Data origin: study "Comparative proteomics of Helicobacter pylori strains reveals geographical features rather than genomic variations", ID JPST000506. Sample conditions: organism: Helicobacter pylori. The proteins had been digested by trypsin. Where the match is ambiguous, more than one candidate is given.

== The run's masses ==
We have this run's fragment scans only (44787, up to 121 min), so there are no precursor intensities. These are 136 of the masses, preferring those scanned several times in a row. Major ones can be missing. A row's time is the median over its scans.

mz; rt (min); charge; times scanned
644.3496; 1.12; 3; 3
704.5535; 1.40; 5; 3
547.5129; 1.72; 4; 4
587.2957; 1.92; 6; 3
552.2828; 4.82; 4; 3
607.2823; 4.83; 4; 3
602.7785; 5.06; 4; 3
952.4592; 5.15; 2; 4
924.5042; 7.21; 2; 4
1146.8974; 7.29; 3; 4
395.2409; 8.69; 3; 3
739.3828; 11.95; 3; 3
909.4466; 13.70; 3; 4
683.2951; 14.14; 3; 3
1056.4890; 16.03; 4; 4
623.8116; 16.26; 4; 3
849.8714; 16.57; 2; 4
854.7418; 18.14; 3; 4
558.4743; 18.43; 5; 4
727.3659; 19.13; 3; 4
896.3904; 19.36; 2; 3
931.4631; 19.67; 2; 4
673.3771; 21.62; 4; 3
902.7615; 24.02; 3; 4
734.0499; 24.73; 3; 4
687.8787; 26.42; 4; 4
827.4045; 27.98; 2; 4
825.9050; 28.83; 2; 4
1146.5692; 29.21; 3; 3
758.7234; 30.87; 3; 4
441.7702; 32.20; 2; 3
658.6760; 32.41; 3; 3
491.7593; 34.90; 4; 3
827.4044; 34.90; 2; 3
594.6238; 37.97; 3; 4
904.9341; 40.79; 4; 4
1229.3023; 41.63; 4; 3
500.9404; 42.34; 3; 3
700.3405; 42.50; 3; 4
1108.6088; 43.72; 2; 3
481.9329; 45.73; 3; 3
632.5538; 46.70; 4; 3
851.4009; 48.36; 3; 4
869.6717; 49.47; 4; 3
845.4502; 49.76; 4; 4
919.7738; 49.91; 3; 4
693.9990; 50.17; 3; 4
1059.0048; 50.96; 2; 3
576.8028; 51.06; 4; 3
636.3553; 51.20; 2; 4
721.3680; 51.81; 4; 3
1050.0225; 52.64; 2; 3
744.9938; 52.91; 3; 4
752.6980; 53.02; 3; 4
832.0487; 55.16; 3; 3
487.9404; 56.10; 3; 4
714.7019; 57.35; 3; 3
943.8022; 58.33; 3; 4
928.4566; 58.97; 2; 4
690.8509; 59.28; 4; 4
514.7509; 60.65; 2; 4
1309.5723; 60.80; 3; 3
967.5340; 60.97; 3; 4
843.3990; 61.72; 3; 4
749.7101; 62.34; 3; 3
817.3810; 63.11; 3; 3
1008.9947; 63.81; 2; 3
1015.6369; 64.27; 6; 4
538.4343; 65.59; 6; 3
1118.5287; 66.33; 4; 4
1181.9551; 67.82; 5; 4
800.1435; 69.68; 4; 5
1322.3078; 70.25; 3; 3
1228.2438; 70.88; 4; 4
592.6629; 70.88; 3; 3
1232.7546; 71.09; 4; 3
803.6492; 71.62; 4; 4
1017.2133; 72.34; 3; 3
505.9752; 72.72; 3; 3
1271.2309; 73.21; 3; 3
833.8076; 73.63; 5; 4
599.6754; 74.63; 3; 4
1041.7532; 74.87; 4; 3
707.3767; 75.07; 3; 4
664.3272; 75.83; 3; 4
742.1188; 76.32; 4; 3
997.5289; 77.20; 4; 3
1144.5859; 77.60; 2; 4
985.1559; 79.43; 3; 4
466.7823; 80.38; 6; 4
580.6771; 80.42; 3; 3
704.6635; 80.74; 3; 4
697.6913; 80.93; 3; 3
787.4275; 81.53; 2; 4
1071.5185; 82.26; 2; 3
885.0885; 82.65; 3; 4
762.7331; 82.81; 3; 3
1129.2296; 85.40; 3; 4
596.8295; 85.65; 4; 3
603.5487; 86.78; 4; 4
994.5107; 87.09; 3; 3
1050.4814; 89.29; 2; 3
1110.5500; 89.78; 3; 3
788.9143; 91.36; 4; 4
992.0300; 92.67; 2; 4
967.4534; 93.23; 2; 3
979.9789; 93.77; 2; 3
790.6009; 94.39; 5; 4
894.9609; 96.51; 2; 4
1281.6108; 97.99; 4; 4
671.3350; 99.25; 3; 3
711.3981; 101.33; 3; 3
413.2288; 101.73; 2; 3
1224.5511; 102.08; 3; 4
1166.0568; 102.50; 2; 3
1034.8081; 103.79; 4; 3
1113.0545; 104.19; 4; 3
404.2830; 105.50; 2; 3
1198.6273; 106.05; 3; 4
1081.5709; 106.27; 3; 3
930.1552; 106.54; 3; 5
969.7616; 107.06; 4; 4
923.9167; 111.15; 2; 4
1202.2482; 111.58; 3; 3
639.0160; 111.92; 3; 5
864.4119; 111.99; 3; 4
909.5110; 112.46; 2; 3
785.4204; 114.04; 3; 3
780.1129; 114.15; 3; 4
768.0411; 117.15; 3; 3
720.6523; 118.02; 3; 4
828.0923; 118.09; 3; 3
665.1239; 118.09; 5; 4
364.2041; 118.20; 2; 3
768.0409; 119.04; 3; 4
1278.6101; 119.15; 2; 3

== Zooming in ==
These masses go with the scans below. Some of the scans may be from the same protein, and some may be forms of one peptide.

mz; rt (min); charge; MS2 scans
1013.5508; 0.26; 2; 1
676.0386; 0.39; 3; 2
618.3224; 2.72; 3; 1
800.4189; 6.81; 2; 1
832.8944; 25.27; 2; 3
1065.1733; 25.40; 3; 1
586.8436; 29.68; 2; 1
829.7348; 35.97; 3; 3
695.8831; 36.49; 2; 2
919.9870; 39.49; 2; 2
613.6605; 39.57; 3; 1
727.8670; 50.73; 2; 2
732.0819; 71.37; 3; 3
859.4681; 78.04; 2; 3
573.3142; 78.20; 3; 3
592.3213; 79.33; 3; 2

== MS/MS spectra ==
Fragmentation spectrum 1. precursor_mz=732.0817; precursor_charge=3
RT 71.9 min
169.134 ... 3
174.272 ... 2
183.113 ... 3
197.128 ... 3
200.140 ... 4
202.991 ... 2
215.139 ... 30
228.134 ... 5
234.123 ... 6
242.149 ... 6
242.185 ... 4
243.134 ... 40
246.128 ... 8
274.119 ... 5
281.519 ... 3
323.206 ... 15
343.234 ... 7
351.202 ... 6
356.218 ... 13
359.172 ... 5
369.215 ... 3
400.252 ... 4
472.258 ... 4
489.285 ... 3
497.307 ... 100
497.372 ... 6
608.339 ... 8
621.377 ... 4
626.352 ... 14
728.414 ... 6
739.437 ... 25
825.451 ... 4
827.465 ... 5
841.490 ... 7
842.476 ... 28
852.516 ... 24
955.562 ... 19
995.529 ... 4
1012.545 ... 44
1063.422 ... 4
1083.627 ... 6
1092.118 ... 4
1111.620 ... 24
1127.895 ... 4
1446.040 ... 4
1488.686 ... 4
Fragment annotation:
m/z 169.134: internal PV-CO
m/z 197.128: internal PV
m/z 200.140: internal NI-CO
m/z 215.139: a2
m/z 228.134: internal NI
m/z 242.149: internal IQ
m/z 242.185: internal LK
m/z 243.134: b2
m/z 246.128: internal C(cam)L-CO
m/z 274.119: internal C(cam)L
m/z 343.234: y3
m/z 351.202: internal PGPV
m/z 356.218: b3
m/z 359.172: internal PFN
m/z 400.252: y4
m/z 472.258: internal PFNI
m/z 497.307: y5
m/z 608.339: y6-H2O
m/z 626.352: y6
m/z 739.437: y7
m/z 825.451: b7-NH3
m/z 842.476: b7
m/z 852.516: y8
m/z 955.562: b8
m/z 995.529: y9-NH3
m/z 1012.545: y9
m/z 1083.627: b9
m/z 1111.620: y10
Hits:
1. LELKPFNIQVC(cam)LIEPGPVK (0.99)
Protein: Short-chain oxidoreductase (BCM300_00931, A0A238GVV0)

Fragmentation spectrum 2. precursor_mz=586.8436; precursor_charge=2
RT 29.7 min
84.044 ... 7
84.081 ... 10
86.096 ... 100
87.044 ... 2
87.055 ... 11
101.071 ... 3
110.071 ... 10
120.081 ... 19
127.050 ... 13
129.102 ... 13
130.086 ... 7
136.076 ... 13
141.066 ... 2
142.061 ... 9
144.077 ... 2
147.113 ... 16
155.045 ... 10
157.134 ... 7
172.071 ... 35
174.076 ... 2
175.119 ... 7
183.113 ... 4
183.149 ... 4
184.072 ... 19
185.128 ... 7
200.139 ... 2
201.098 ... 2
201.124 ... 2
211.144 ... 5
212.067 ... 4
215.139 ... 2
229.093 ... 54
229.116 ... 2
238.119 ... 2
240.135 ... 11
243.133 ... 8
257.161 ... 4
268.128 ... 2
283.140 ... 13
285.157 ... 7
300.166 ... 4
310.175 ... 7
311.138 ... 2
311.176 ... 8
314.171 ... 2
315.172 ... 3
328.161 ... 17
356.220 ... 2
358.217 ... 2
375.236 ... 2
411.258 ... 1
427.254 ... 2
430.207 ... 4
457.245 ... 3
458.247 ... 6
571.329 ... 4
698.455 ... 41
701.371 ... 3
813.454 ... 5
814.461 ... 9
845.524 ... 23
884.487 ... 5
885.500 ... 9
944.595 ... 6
Fragment annotation:
m/z 86.096: immonium L/I
m/z 87.055: a1
m/z 120.081: immonium F
m/z 175.119: y1
m/z 183.113: internal IS-H2O
m/z 183.149: internal PL-CO
m/z 201.098: a2
m/z 201.124: internal IS
m/z 211.144: internal PL
m/z 212.067: b2-NH3
m/z 229.093: b2
m/z 300.166: a3
m/z 311.138: b3-NH3
m/z 328.161: b3
m/z 358.217: internal FPL
m/z 375.236: y3
m/z 411.258: internal PLIS
m/z 458.247: internal NVFP
m/z 698.455: y6
m/z 845.524: y7
m/z 944.595: y8
Hits:
1. (cam)-GNVFPLISLR (0.65)
Protein: Chemotaxis protein CheW (cheW, O25152), if the peptide is right

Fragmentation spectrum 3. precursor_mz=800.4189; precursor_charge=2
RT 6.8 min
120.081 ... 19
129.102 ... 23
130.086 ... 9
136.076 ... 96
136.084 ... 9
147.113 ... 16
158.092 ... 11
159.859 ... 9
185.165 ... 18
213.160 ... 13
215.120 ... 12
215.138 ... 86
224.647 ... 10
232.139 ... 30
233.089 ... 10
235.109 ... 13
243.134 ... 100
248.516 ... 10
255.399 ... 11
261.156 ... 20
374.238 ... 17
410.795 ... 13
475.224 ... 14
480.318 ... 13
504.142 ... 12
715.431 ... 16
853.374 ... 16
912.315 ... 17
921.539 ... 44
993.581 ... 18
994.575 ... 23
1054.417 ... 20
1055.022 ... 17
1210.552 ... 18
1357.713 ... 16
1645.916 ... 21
Fragment annotation:
m/z 129.102: y1-H2O
m/z 130.086: y1-NH3
m/z 136.076: immonium Y
m/z 147.113: y1
m/z 215.138: a2
m/z 235.109: internal YA
m/z 243.134: b2
m/z 261.156: y2
m/z 374.238: y3
m/z 921.539: y8
m/z 1357.713: y12
Hits:
1. LESDYAYSIALLNK (0.90)
Protein: a variant or close relative of Efflux transporter periplasmic adaptor subunit (B0X69_03405, A0A2A6T680)

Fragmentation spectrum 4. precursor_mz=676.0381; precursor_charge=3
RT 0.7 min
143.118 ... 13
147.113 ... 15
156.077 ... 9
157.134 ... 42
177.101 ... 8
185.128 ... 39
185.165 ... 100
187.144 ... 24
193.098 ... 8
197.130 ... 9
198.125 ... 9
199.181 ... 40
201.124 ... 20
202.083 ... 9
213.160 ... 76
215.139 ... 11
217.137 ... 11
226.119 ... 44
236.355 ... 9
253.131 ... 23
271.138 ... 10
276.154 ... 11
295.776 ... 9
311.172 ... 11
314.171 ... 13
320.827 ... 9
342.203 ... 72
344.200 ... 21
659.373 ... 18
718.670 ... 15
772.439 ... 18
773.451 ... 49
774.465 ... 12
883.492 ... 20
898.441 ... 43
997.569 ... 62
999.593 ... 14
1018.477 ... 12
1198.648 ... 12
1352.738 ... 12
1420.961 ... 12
Fragment annotation:
m/z 147.113: y1
m/z 157.134: internal LA-CO
m/z 185.128: internal LA
m/z 185.165: a2
m/z 198.125: internal PQ-CO
m/z 201.124: internal LS
m/z 202.083: internal SN
m/z 213.160: b2
m/z 226.119: internal PQ
m/z 271.138: internal AQA
m/z 276.154: y2
m/z 314.171: internal ALE
m/z 344.200: b3
m/z 659.373: y6
m/z 883.492: y8-NH3
m/z 997.569: y9
m/z 1198.648: y11
Hits:
1. IVMLSGGVASNPQLAQALEK (0.90)
Protein: Outer membrane protein (BB413_03880, A0A2A6XDN1)

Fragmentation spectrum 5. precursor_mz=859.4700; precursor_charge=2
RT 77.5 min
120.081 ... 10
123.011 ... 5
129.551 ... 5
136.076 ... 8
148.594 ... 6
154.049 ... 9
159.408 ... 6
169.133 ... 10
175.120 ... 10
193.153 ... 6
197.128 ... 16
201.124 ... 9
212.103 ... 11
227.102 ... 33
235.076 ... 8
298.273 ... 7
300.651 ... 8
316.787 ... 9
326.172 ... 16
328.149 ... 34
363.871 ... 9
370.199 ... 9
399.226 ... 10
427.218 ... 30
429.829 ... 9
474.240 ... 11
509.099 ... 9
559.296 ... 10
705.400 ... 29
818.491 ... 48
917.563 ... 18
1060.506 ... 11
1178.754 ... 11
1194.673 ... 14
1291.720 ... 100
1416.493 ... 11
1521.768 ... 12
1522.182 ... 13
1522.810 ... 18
Fragment annotation:
m/z 120.081: immonium F
m/z 136.076: immonium Y
m/z 169.133: a2
m/z 175.120: y1
m/z 197.128: b2
m/z 212.103: internal PN
m/z 227.102: internal PE
m/z 326.172: b3
m/z 328.149: internal PET
m/z 399.226: a4
m/z 427.218: b4
m/z 474.240: internal PNYV
m/z 705.400: y6
m/z 818.491: y7
m/z 917.563: y8
m/z 1194.673: y10
m/z 1291.720: y11
Hits:
1. VPETPNYVLGVFNLR (0.99)
Protein: Chemotaxis protein CheW (cheW, O25152)

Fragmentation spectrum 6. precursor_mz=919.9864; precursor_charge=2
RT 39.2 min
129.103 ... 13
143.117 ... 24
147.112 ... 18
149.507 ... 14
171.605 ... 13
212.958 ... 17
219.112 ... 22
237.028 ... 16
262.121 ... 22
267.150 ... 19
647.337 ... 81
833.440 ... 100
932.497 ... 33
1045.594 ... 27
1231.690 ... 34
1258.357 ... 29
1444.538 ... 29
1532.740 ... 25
Fragment annotation:
m/z 129.103: y1-H2O
m/z 147.112: y1
m/z 219.112: b2
m/z 262.121: internal FN
m/z 647.337: y7
m/z 833.440: y9
m/z 932.497: y10
m/z 1045.594: y11
m/z 1231.690: y13
Hits:
1. AFFNQSVLVSVGGISDAK (0.90)
Protein: a variant or close relative of Dihydroorotate dehydrogenase (quinone) (pyrD, O25655)

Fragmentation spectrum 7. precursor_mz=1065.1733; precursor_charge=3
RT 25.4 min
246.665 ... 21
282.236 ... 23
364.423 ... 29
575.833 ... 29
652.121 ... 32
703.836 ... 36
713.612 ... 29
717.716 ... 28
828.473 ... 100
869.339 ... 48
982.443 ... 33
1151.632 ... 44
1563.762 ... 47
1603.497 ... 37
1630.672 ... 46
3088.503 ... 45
Fragment annotation:
m/z 828.473: y7
m/z 869.339: b7
m/z 982.443: b8
m/z 1563.762: y14
m/z 1630.672: b15
Hits:
1. EDHC(cam)DVLINSAGYGVFGSVEDTPIDEVKK (0.60)
Protein: a variant or close relative of Short-chain oxidoreductase (BCM300_00931, A0A238GVV0), if the peptide is right

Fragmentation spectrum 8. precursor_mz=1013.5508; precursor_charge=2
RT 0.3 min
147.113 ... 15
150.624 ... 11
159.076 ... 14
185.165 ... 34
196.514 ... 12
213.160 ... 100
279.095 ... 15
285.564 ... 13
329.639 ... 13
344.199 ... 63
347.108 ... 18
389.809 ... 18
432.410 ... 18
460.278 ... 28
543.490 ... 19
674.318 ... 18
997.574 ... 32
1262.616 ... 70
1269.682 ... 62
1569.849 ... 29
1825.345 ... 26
Same neutral mass as scan 4, at another charge and at about the same time. Shared peaks include scan 4's b2, b3, y1 and y9.
Fragment annotation:
m/z 147.113: y1
m/z 159.076: internal AS
m/z 185.165: a2
m/z 213.160: b2
m/z 344.199: b3
m/z 460.278: y4
m/z 997.574: y9
m/z 1269.682: y12
Hits:
1. IVMLSGGVASNPQLAQALEK (0.90)
Protein: Outer membrane protein (BB413_03880, A0A2A6XDN1)

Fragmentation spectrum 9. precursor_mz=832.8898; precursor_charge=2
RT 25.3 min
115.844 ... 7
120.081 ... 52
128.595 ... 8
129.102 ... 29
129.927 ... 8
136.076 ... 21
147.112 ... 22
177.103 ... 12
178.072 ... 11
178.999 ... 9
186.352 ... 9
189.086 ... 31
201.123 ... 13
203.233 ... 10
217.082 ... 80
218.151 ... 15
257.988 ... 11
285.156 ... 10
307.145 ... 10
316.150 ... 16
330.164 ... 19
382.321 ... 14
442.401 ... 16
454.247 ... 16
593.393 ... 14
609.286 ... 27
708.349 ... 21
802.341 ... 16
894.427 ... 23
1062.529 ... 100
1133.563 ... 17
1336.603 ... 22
Fragment annotation:
m/z 120.081: immonium F
m/z 129.102: y1-H2O
m/z 147.112: y1
m/z 189.086: a2
m/z 201.123: y2-NH3
m/z 217.082: b2
m/z 218.151: y2
m/z 316.150: y3-NH3
m/z 330.164: b3
m/z 454.247: internal PAWV
m/z 609.286: y5
m/z 708.349: y6
m/z 894.427: y7
m/z 1062.529: y9
m/z 1133.563: y10
Hits:
1. SELSDAPAWVFEDAK (0.90)
Protein: Uncharacterized protein (EC574_06090, A0A2T6NZS9)

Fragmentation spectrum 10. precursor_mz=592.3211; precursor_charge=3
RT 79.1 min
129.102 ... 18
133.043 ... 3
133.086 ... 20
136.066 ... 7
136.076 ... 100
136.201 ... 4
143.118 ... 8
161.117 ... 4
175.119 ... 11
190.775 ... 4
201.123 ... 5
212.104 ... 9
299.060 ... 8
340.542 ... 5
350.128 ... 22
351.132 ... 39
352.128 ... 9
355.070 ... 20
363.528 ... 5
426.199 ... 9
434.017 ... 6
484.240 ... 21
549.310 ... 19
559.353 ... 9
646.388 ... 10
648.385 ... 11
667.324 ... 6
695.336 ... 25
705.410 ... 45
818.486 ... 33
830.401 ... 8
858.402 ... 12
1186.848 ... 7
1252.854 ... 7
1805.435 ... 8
Against scan 5, the neutral mass is about 57.02 Da heavier. The peaks in common include scan 5's y1, y6 and y7. Moved by the same mass: scan 5's b4 to 484.240.
Fragment annotation:
m/z 129.102: a1
m/z 136.076: immonium Y
m/z 175.119: y1
m/z 212.104: internal PN
m/z 484.240: b4
m/z 549.310: y4
m/z 648.385: y5
m/z 695.336: b6
m/z 705.410: y6
m/z 818.486: y7
m/z 830.401: a7
m/z 858.402: b7
Hits:
1. (cam)-VPETPNYVLGVFNLR (0.65)
Protein: Chemotaxis protein CheW (cheW, O25152), if the peptide is right

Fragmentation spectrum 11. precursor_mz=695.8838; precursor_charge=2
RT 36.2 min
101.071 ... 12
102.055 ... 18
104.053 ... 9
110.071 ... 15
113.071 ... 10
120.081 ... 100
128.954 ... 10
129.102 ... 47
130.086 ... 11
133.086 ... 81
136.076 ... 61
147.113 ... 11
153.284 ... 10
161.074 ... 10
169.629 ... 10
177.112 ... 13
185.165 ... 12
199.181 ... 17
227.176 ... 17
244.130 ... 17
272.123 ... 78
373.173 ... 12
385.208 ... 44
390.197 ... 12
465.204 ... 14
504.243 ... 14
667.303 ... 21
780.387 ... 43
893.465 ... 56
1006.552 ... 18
Fragment annotation:
m/z 101.071: immonium Q
m/z 129.102: y1-H2O
m/z 130.086: y1-NH3
m/z 136.076: immonium Y
m/z 147.113: y1
m/z 199.181: internal LL-CO
m/z 227.176: internal LL
m/z 244.130: a3
m/z 272.123: b3
m/z 373.173: y3-NH3
m/z 385.208: b4
m/z 390.197: y3
m/z 504.243: y4
m/z 667.303: y5
m/z 780.387: y6
m/z 893.465: y7
m/z 1006.552: y8
Hits:
1. GDVLLLLYNQDK (0.99)
Protein: Efflux transporter periplasmic adaptor subunit (B0X69_03405, A0A2A6T680)

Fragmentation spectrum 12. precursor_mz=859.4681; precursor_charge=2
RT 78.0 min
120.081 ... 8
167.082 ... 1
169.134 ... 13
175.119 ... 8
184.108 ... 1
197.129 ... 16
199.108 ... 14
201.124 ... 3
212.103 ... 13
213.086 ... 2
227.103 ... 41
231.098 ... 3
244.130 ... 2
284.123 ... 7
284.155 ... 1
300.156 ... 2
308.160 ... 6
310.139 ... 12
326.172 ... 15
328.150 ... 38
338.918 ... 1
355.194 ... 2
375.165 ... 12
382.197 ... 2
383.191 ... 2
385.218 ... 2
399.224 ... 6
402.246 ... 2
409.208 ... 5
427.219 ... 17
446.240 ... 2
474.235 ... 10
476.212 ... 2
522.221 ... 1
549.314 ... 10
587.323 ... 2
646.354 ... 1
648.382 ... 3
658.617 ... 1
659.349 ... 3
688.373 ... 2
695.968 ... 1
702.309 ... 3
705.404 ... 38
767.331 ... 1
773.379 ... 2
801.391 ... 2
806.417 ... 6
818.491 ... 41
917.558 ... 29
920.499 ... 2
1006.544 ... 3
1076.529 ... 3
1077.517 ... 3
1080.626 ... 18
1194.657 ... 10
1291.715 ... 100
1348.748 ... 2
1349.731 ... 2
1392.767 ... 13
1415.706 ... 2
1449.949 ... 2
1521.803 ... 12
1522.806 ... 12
Same precursor as scan 5. The peaks in common include that scan's b3, b4, y1, y6, y7, y8, y10 and y11.
Fragment annotation:
m/z 120.081: immonium F
m/z 169.134: a2
m/z 175.119: y1
m/z 184.108: internal PN-CO
m/z 197.129: b2
m/z 199.108: internal TP
m/z 212.103: internal PN
m/z 213.086: internal ET-H2O
m/z 227.103: internal PE
m/z 231.098: internal ET
m/z 308.160: b3-H2O
m/z 310.139: internal PET-H2O
m/z 326.172: b3
m/z 328.150: internal PET
m/z 375.165: internal PNY
m/z 385.218: y3-NH3
m/z 399.224: a4
m/z 402.246: y3
m/z 409.208: b4-H2O
m/z 427.219: b4
m/z 474.235: internal PNYV
m/z 476.212: internal TPNY
m/z 549.314: y4
m/z 587.323: internal PNYVL
m/z 648.382: y5
m/z 688.373: y6-NH3
m/z 702.309: internal PETPNY
m/z 705.404: y6
m/z 818.491: y7
m/z 917.558: y8
m/z 1080.626: y9
m/z 1194.657: y10
m/z 1291.715: y11
m/z 1392.767: y12
m/z 1521.803: y13
m/z 1522.806: y13 13C
Hits:
1. VPETPNYVLGVFNLR (0.99)
Protein: Chemotaxis protein CheW (cheW, O25152)

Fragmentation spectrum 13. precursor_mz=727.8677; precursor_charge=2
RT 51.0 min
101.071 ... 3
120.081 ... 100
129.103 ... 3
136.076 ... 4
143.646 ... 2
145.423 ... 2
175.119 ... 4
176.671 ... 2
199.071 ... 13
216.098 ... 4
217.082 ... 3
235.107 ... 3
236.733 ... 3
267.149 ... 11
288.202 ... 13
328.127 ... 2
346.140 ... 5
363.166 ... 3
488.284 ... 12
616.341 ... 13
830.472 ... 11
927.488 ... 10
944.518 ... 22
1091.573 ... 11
Fragment annotation:
m/z 101.071: immonium Q
m/z 120.081: immonium F
m/z 175.119: y1
m/z 199.071: b2-H2O
m/z 216.098: internal NT
m/z 217.082: b2
m/z 235.107: internal SF
m/z 288.202: y2
m/z 346.140: b3-H2O
m/z 363.166: internal FNT
m/z 488.284: y4
m/z 616.341: y5
m/z 830.472: y7
m/z 927.488: y8-NH3
m/z 944.518: y8
m/z 1091.573: y9
Hits:
1. ESFFNTLQAEIR (0.99)
Protein: 16S rRNA (Guanine(966)-N(2))-methyltransferase RsmD (B0X41_06020, A0AB36KCH6)

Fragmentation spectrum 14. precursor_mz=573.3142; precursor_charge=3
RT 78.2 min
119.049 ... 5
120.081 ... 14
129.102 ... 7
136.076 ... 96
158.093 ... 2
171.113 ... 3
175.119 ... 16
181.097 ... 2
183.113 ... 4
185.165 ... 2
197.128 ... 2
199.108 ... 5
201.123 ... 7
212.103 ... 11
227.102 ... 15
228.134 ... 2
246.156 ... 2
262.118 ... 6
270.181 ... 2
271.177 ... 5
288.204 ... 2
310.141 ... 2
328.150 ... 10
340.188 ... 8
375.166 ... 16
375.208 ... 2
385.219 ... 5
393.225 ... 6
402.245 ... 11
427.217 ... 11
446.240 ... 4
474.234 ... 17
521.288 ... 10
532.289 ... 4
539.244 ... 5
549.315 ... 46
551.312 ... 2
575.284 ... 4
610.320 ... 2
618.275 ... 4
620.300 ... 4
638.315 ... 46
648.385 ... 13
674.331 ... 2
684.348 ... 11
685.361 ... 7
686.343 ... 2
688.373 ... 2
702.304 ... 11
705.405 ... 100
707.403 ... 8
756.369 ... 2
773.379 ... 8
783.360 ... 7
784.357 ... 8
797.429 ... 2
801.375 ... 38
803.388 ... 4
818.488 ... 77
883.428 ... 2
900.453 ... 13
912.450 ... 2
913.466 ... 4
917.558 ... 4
Same neutral mass as scan 12, in a different charge state and at about the same time. Shared peaks include that scan's b4, y1, y3, y4, y5, y6, y7 and y8.
Fragment annotation:
m/z 120.081: immonium F
m/z 136.076: immonium Y
m/z 158.093: y1-NH3
m/z 171.113: internal LG
m/z 175.119: y1
m/z 181.097: internal TP-H2O
m/z 197.128: b2
m/z 199.108: internal TP
m/z 212.103: internal PN
m/z 227.102: internal PE
m/z 228.134: internal NL
m/z 262.118: internal FN
m/z 270.181: internal VLG
m/z 271.177: y2-NH3
m/z 288.204: y2
m/z 310.141: internal PET-H2O
m/z 328.150: internal PET
m/z 375.166: internal PNY
m/z 375.208: internal FNL
m/z 385.219: y3-NH3
m/z 402.245: y3
m/z 427.217: b4
m/z 474.234: internal PNYV
m/z 532.289: y4-NH3
m/z 539.244: internal PETPN
m/z 549.315: y4
m/z 610.320: a6
m/z 620.300: b6-H2O
m/z 638.315: b6
m/z 648.385: y5
m/z 688.373: y6-NH3
m/z 702.304: internal PETPNY
m/z 705.405: y6
m/z 773.379: a7
m/z 783.360: b7-H2O
m/z 784.357: b7-NH3
m/z 801.375: b7
m/z 818.488: y7
m/z 883.428: b8-NH3
m/z 900.453: b8
m/z 917.558: y8
Hits:
1. VPETPNYVLGVFNLR (0.99)
Protein: Chemotaxis protein CheW (cheW, O25152)

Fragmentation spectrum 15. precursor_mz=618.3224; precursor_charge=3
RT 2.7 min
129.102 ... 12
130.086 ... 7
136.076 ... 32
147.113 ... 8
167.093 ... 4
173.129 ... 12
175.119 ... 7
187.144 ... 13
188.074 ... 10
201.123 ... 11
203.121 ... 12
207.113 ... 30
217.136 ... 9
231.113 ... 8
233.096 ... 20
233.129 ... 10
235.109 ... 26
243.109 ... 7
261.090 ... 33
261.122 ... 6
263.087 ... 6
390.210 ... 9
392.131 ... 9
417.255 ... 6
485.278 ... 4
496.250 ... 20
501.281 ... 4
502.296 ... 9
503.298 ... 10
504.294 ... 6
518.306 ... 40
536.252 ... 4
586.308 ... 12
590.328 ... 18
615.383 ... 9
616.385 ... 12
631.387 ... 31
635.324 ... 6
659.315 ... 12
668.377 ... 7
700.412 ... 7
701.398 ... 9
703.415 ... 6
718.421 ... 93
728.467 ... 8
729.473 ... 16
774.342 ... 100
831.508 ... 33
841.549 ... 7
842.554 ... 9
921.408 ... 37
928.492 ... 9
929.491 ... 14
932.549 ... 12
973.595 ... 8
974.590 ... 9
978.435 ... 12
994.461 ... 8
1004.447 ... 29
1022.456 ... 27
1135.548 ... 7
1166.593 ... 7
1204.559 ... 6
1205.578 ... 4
Fragment annotation:
m/z 129.102: y1-H2O
m/z 130.086: y1-NH3
m/z 136.076: immonium Y
m/z 147.113: y1
m/z 173.129: internal LS-CO
m/z 201.123: internal LS
m/z 417.255: y3
m/z 485.278: internal LTNR
m/z 496.250: b4
m/z 501.281: y4-NH3
m/z 518.306: y4
m/z 631.387: y5
m/z 659.315: b5
m/z 700.412: y6-H2O
m/z 701.398: y6-NH3
m/z 718.421: y6
m/z 774.342: b6
m/z 831.508: y7
m/z 921.408: b7
m/z 932.549: y8
m/z 994.461: a8
m/z 1004.447: b8-H2O
m/z 1022.456: b8
m/z 1135.548: b9
m/z 1204.559: b10-H2O
m/z 1205.578: b10-H2O 13C
Hits:
1. (pyro)-QRLDYDFTLSLTNRK (0.99)
Protein: Penicillin-binding protein activator LpoB (lpoB, A0AB37UYN0)
Apparently also in the isolation window: MEMIILNQIK (2+, m/z 616.84): b2 261.090, b3 392.131, y4 502.296, y5 615.383, y6 728.467, y7 841.549

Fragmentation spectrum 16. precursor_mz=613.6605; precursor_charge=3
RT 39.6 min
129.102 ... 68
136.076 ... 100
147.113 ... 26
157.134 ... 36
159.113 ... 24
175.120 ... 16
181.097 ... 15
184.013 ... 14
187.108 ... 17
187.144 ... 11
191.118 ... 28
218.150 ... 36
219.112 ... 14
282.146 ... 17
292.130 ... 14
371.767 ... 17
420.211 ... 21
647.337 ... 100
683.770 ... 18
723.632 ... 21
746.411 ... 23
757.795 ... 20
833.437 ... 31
Same neutral mass as scan 6, at another charge and at about the same time. Recurring here: that scan's b2, y1, y7 and y9.
Fragment annotation:
m/z 129.102: y1-H2O
m/z 147.113: y1
m/z 159.113: internal SV-CO
m/z 187.108: internal SV
m/z 191.118: a2
m/z 218.150: y2
m/z 219.112: b2
m/z 420.211: y4
m/z 647.337: y7
m/z 746.411: y8
m/z 833.437: y9
Hits:
1. AFFNQSVLVSVGGISDAK (0.90)
Protein: a variant or close relative of Dihydroorotate dehydrogenase (quinone) (pyrD, O25655)

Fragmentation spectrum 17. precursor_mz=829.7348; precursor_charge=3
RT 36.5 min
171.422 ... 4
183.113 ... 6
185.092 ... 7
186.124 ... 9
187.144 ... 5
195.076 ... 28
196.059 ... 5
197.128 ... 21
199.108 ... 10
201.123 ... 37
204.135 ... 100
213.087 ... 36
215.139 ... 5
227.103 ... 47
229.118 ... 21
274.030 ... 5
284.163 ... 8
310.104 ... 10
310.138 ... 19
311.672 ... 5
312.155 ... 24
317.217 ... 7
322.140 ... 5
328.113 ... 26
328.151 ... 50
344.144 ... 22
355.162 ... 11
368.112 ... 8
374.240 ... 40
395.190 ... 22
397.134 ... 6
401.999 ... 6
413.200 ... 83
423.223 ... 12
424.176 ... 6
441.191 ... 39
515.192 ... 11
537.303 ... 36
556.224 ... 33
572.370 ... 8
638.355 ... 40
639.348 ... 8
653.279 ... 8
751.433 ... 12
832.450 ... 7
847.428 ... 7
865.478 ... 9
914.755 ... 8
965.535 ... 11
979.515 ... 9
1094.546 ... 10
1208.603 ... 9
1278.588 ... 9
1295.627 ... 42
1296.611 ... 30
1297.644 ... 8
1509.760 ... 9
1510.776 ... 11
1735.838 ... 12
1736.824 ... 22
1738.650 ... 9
Fragment annotation:
m/z 183.113: internal LS-H2O
m/z 185.092: a2
m/z 186.124: y2-H2O
m/z 187.144: internal TL-CO
m/z 195.076: b2-H2O
m/z 196.059: b2-NH3
m/z 197.128: internal PV
m/z 199.108: internal PE-CO
m/z 201.123: internal LS
m/z 204.135: y2
m/z 213.087: b2
m/z 215.139: internal TL
m/z 227.103: internal PE
m/z 229.118: internal DI
m/z 310.104: b3-H2O
m/z 310.138: internal PET-H2O
m/z 312.155: internal DPV
m/z 317.217: y3
m/z 322.140: internal TYG
m/z 328.113: b3
m/z 328.151: internal PET
m/z 344.144: internal DID
m/z 374.240: y4
m/z 413.200: a4
m/z 423.223: internal PVPE
m/z 424.176: b4-NH3
m/z 441.191: b4
m/z 537.303: y5
m/z 556.224: b5
m/z 638.355: y6
m/z 639.348: y6 13C
m/z 653.279: b6
m/z 751.433: y7
m/z 865.478: y8
m/z 979.515: y9
m/z 1208.603: y11
m/z 1278.588: y12-NH3
m/z 1295.627: y12
m/z 1296.611: y12 13C
m/z 1509.760: y14
m/z 1510.776: y14 13C
m/z 1735.838: y16
m/z 1736.824: y16 13C
Hits:
1. (pyro)-QTDIDPVPETLSDNNNLTYGIGK (0.99)
Protein: Chemotaxis protein CheW (cheW, O25152)

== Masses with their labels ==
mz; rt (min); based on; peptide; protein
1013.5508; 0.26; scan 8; IVMLSGGVASNPQLAQALEK; Outer membrane protein (A0A2A6XDN1)
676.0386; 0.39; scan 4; IVMLSGGVASNPQLAQALEK; Outer membrane protein (A0A2A6XDN1)
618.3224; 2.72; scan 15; (pyro)-QRLDYDFTLSLTNRK; lpoB
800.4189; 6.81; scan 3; LESDYAYSIALLNK; a variant or close relative of Efflux transporter periplasmic adaptor subunit (A0A2A6T680)
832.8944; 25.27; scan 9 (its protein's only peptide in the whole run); SELSDAPAWVFEDAK; Uncharacterized protein (A0A2T6NZS9) (rests on one peptide)
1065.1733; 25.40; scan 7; EDHC(cam)DVLINSAGYGVFGSVEDTPIDEVKK (uncertain); a variant or close relative of Short-chain oxidoreductase (A0A238GVV0), if the peptide is right
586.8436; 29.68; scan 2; (cam)-GNVFPLISLR (uncertain); cheW, if the peptide is right
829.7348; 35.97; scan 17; (pyro)-QTDIDPVPETLSDNNNLTYGIGK; cheW
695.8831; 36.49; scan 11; GDVLLLLYNQDK; Efflux transporter periplasmic adaptor subunit (A0A2A6T680)
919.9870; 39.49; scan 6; AFFNQSVLVSVGGISDAK; a variant or close relative of pyrD
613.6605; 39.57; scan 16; AFFNQSVLVSVGGISDAK; a variant or close relative of pyrD
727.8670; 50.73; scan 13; ESFFNTLQAEIR; 16S rRNA (Guanine(966)-N(2))-methyltransferase RsmD (A0AB36KCH6)
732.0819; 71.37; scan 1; LELKPFNIQVC(cam)LIEPGPVK; Short-chain oxidoreductase (A0A238GVV0)
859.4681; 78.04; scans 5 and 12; VPETPNYVLGVFNLR; cheW
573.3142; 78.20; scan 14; VPETPNYVLGVFNLR; cheW
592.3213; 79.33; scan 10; (cam)-VPETPNYVLGVFNLR (uncertain); cheW, if the peptide is right

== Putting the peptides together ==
- Scans 3 and 11: 2 peptides of Efflux transporter periplasmic adaptor subunit (B0X69_03405, A0A2A6T680) or of its close relatives.
- Scans 5, 12, 14 and 17: 2 peptides of Chemotaxis protein CheW (cheW, O25152). These scans cover residues 59-73 and 124-146 of its 165 residues. Scans 2 and 10 may belong here too.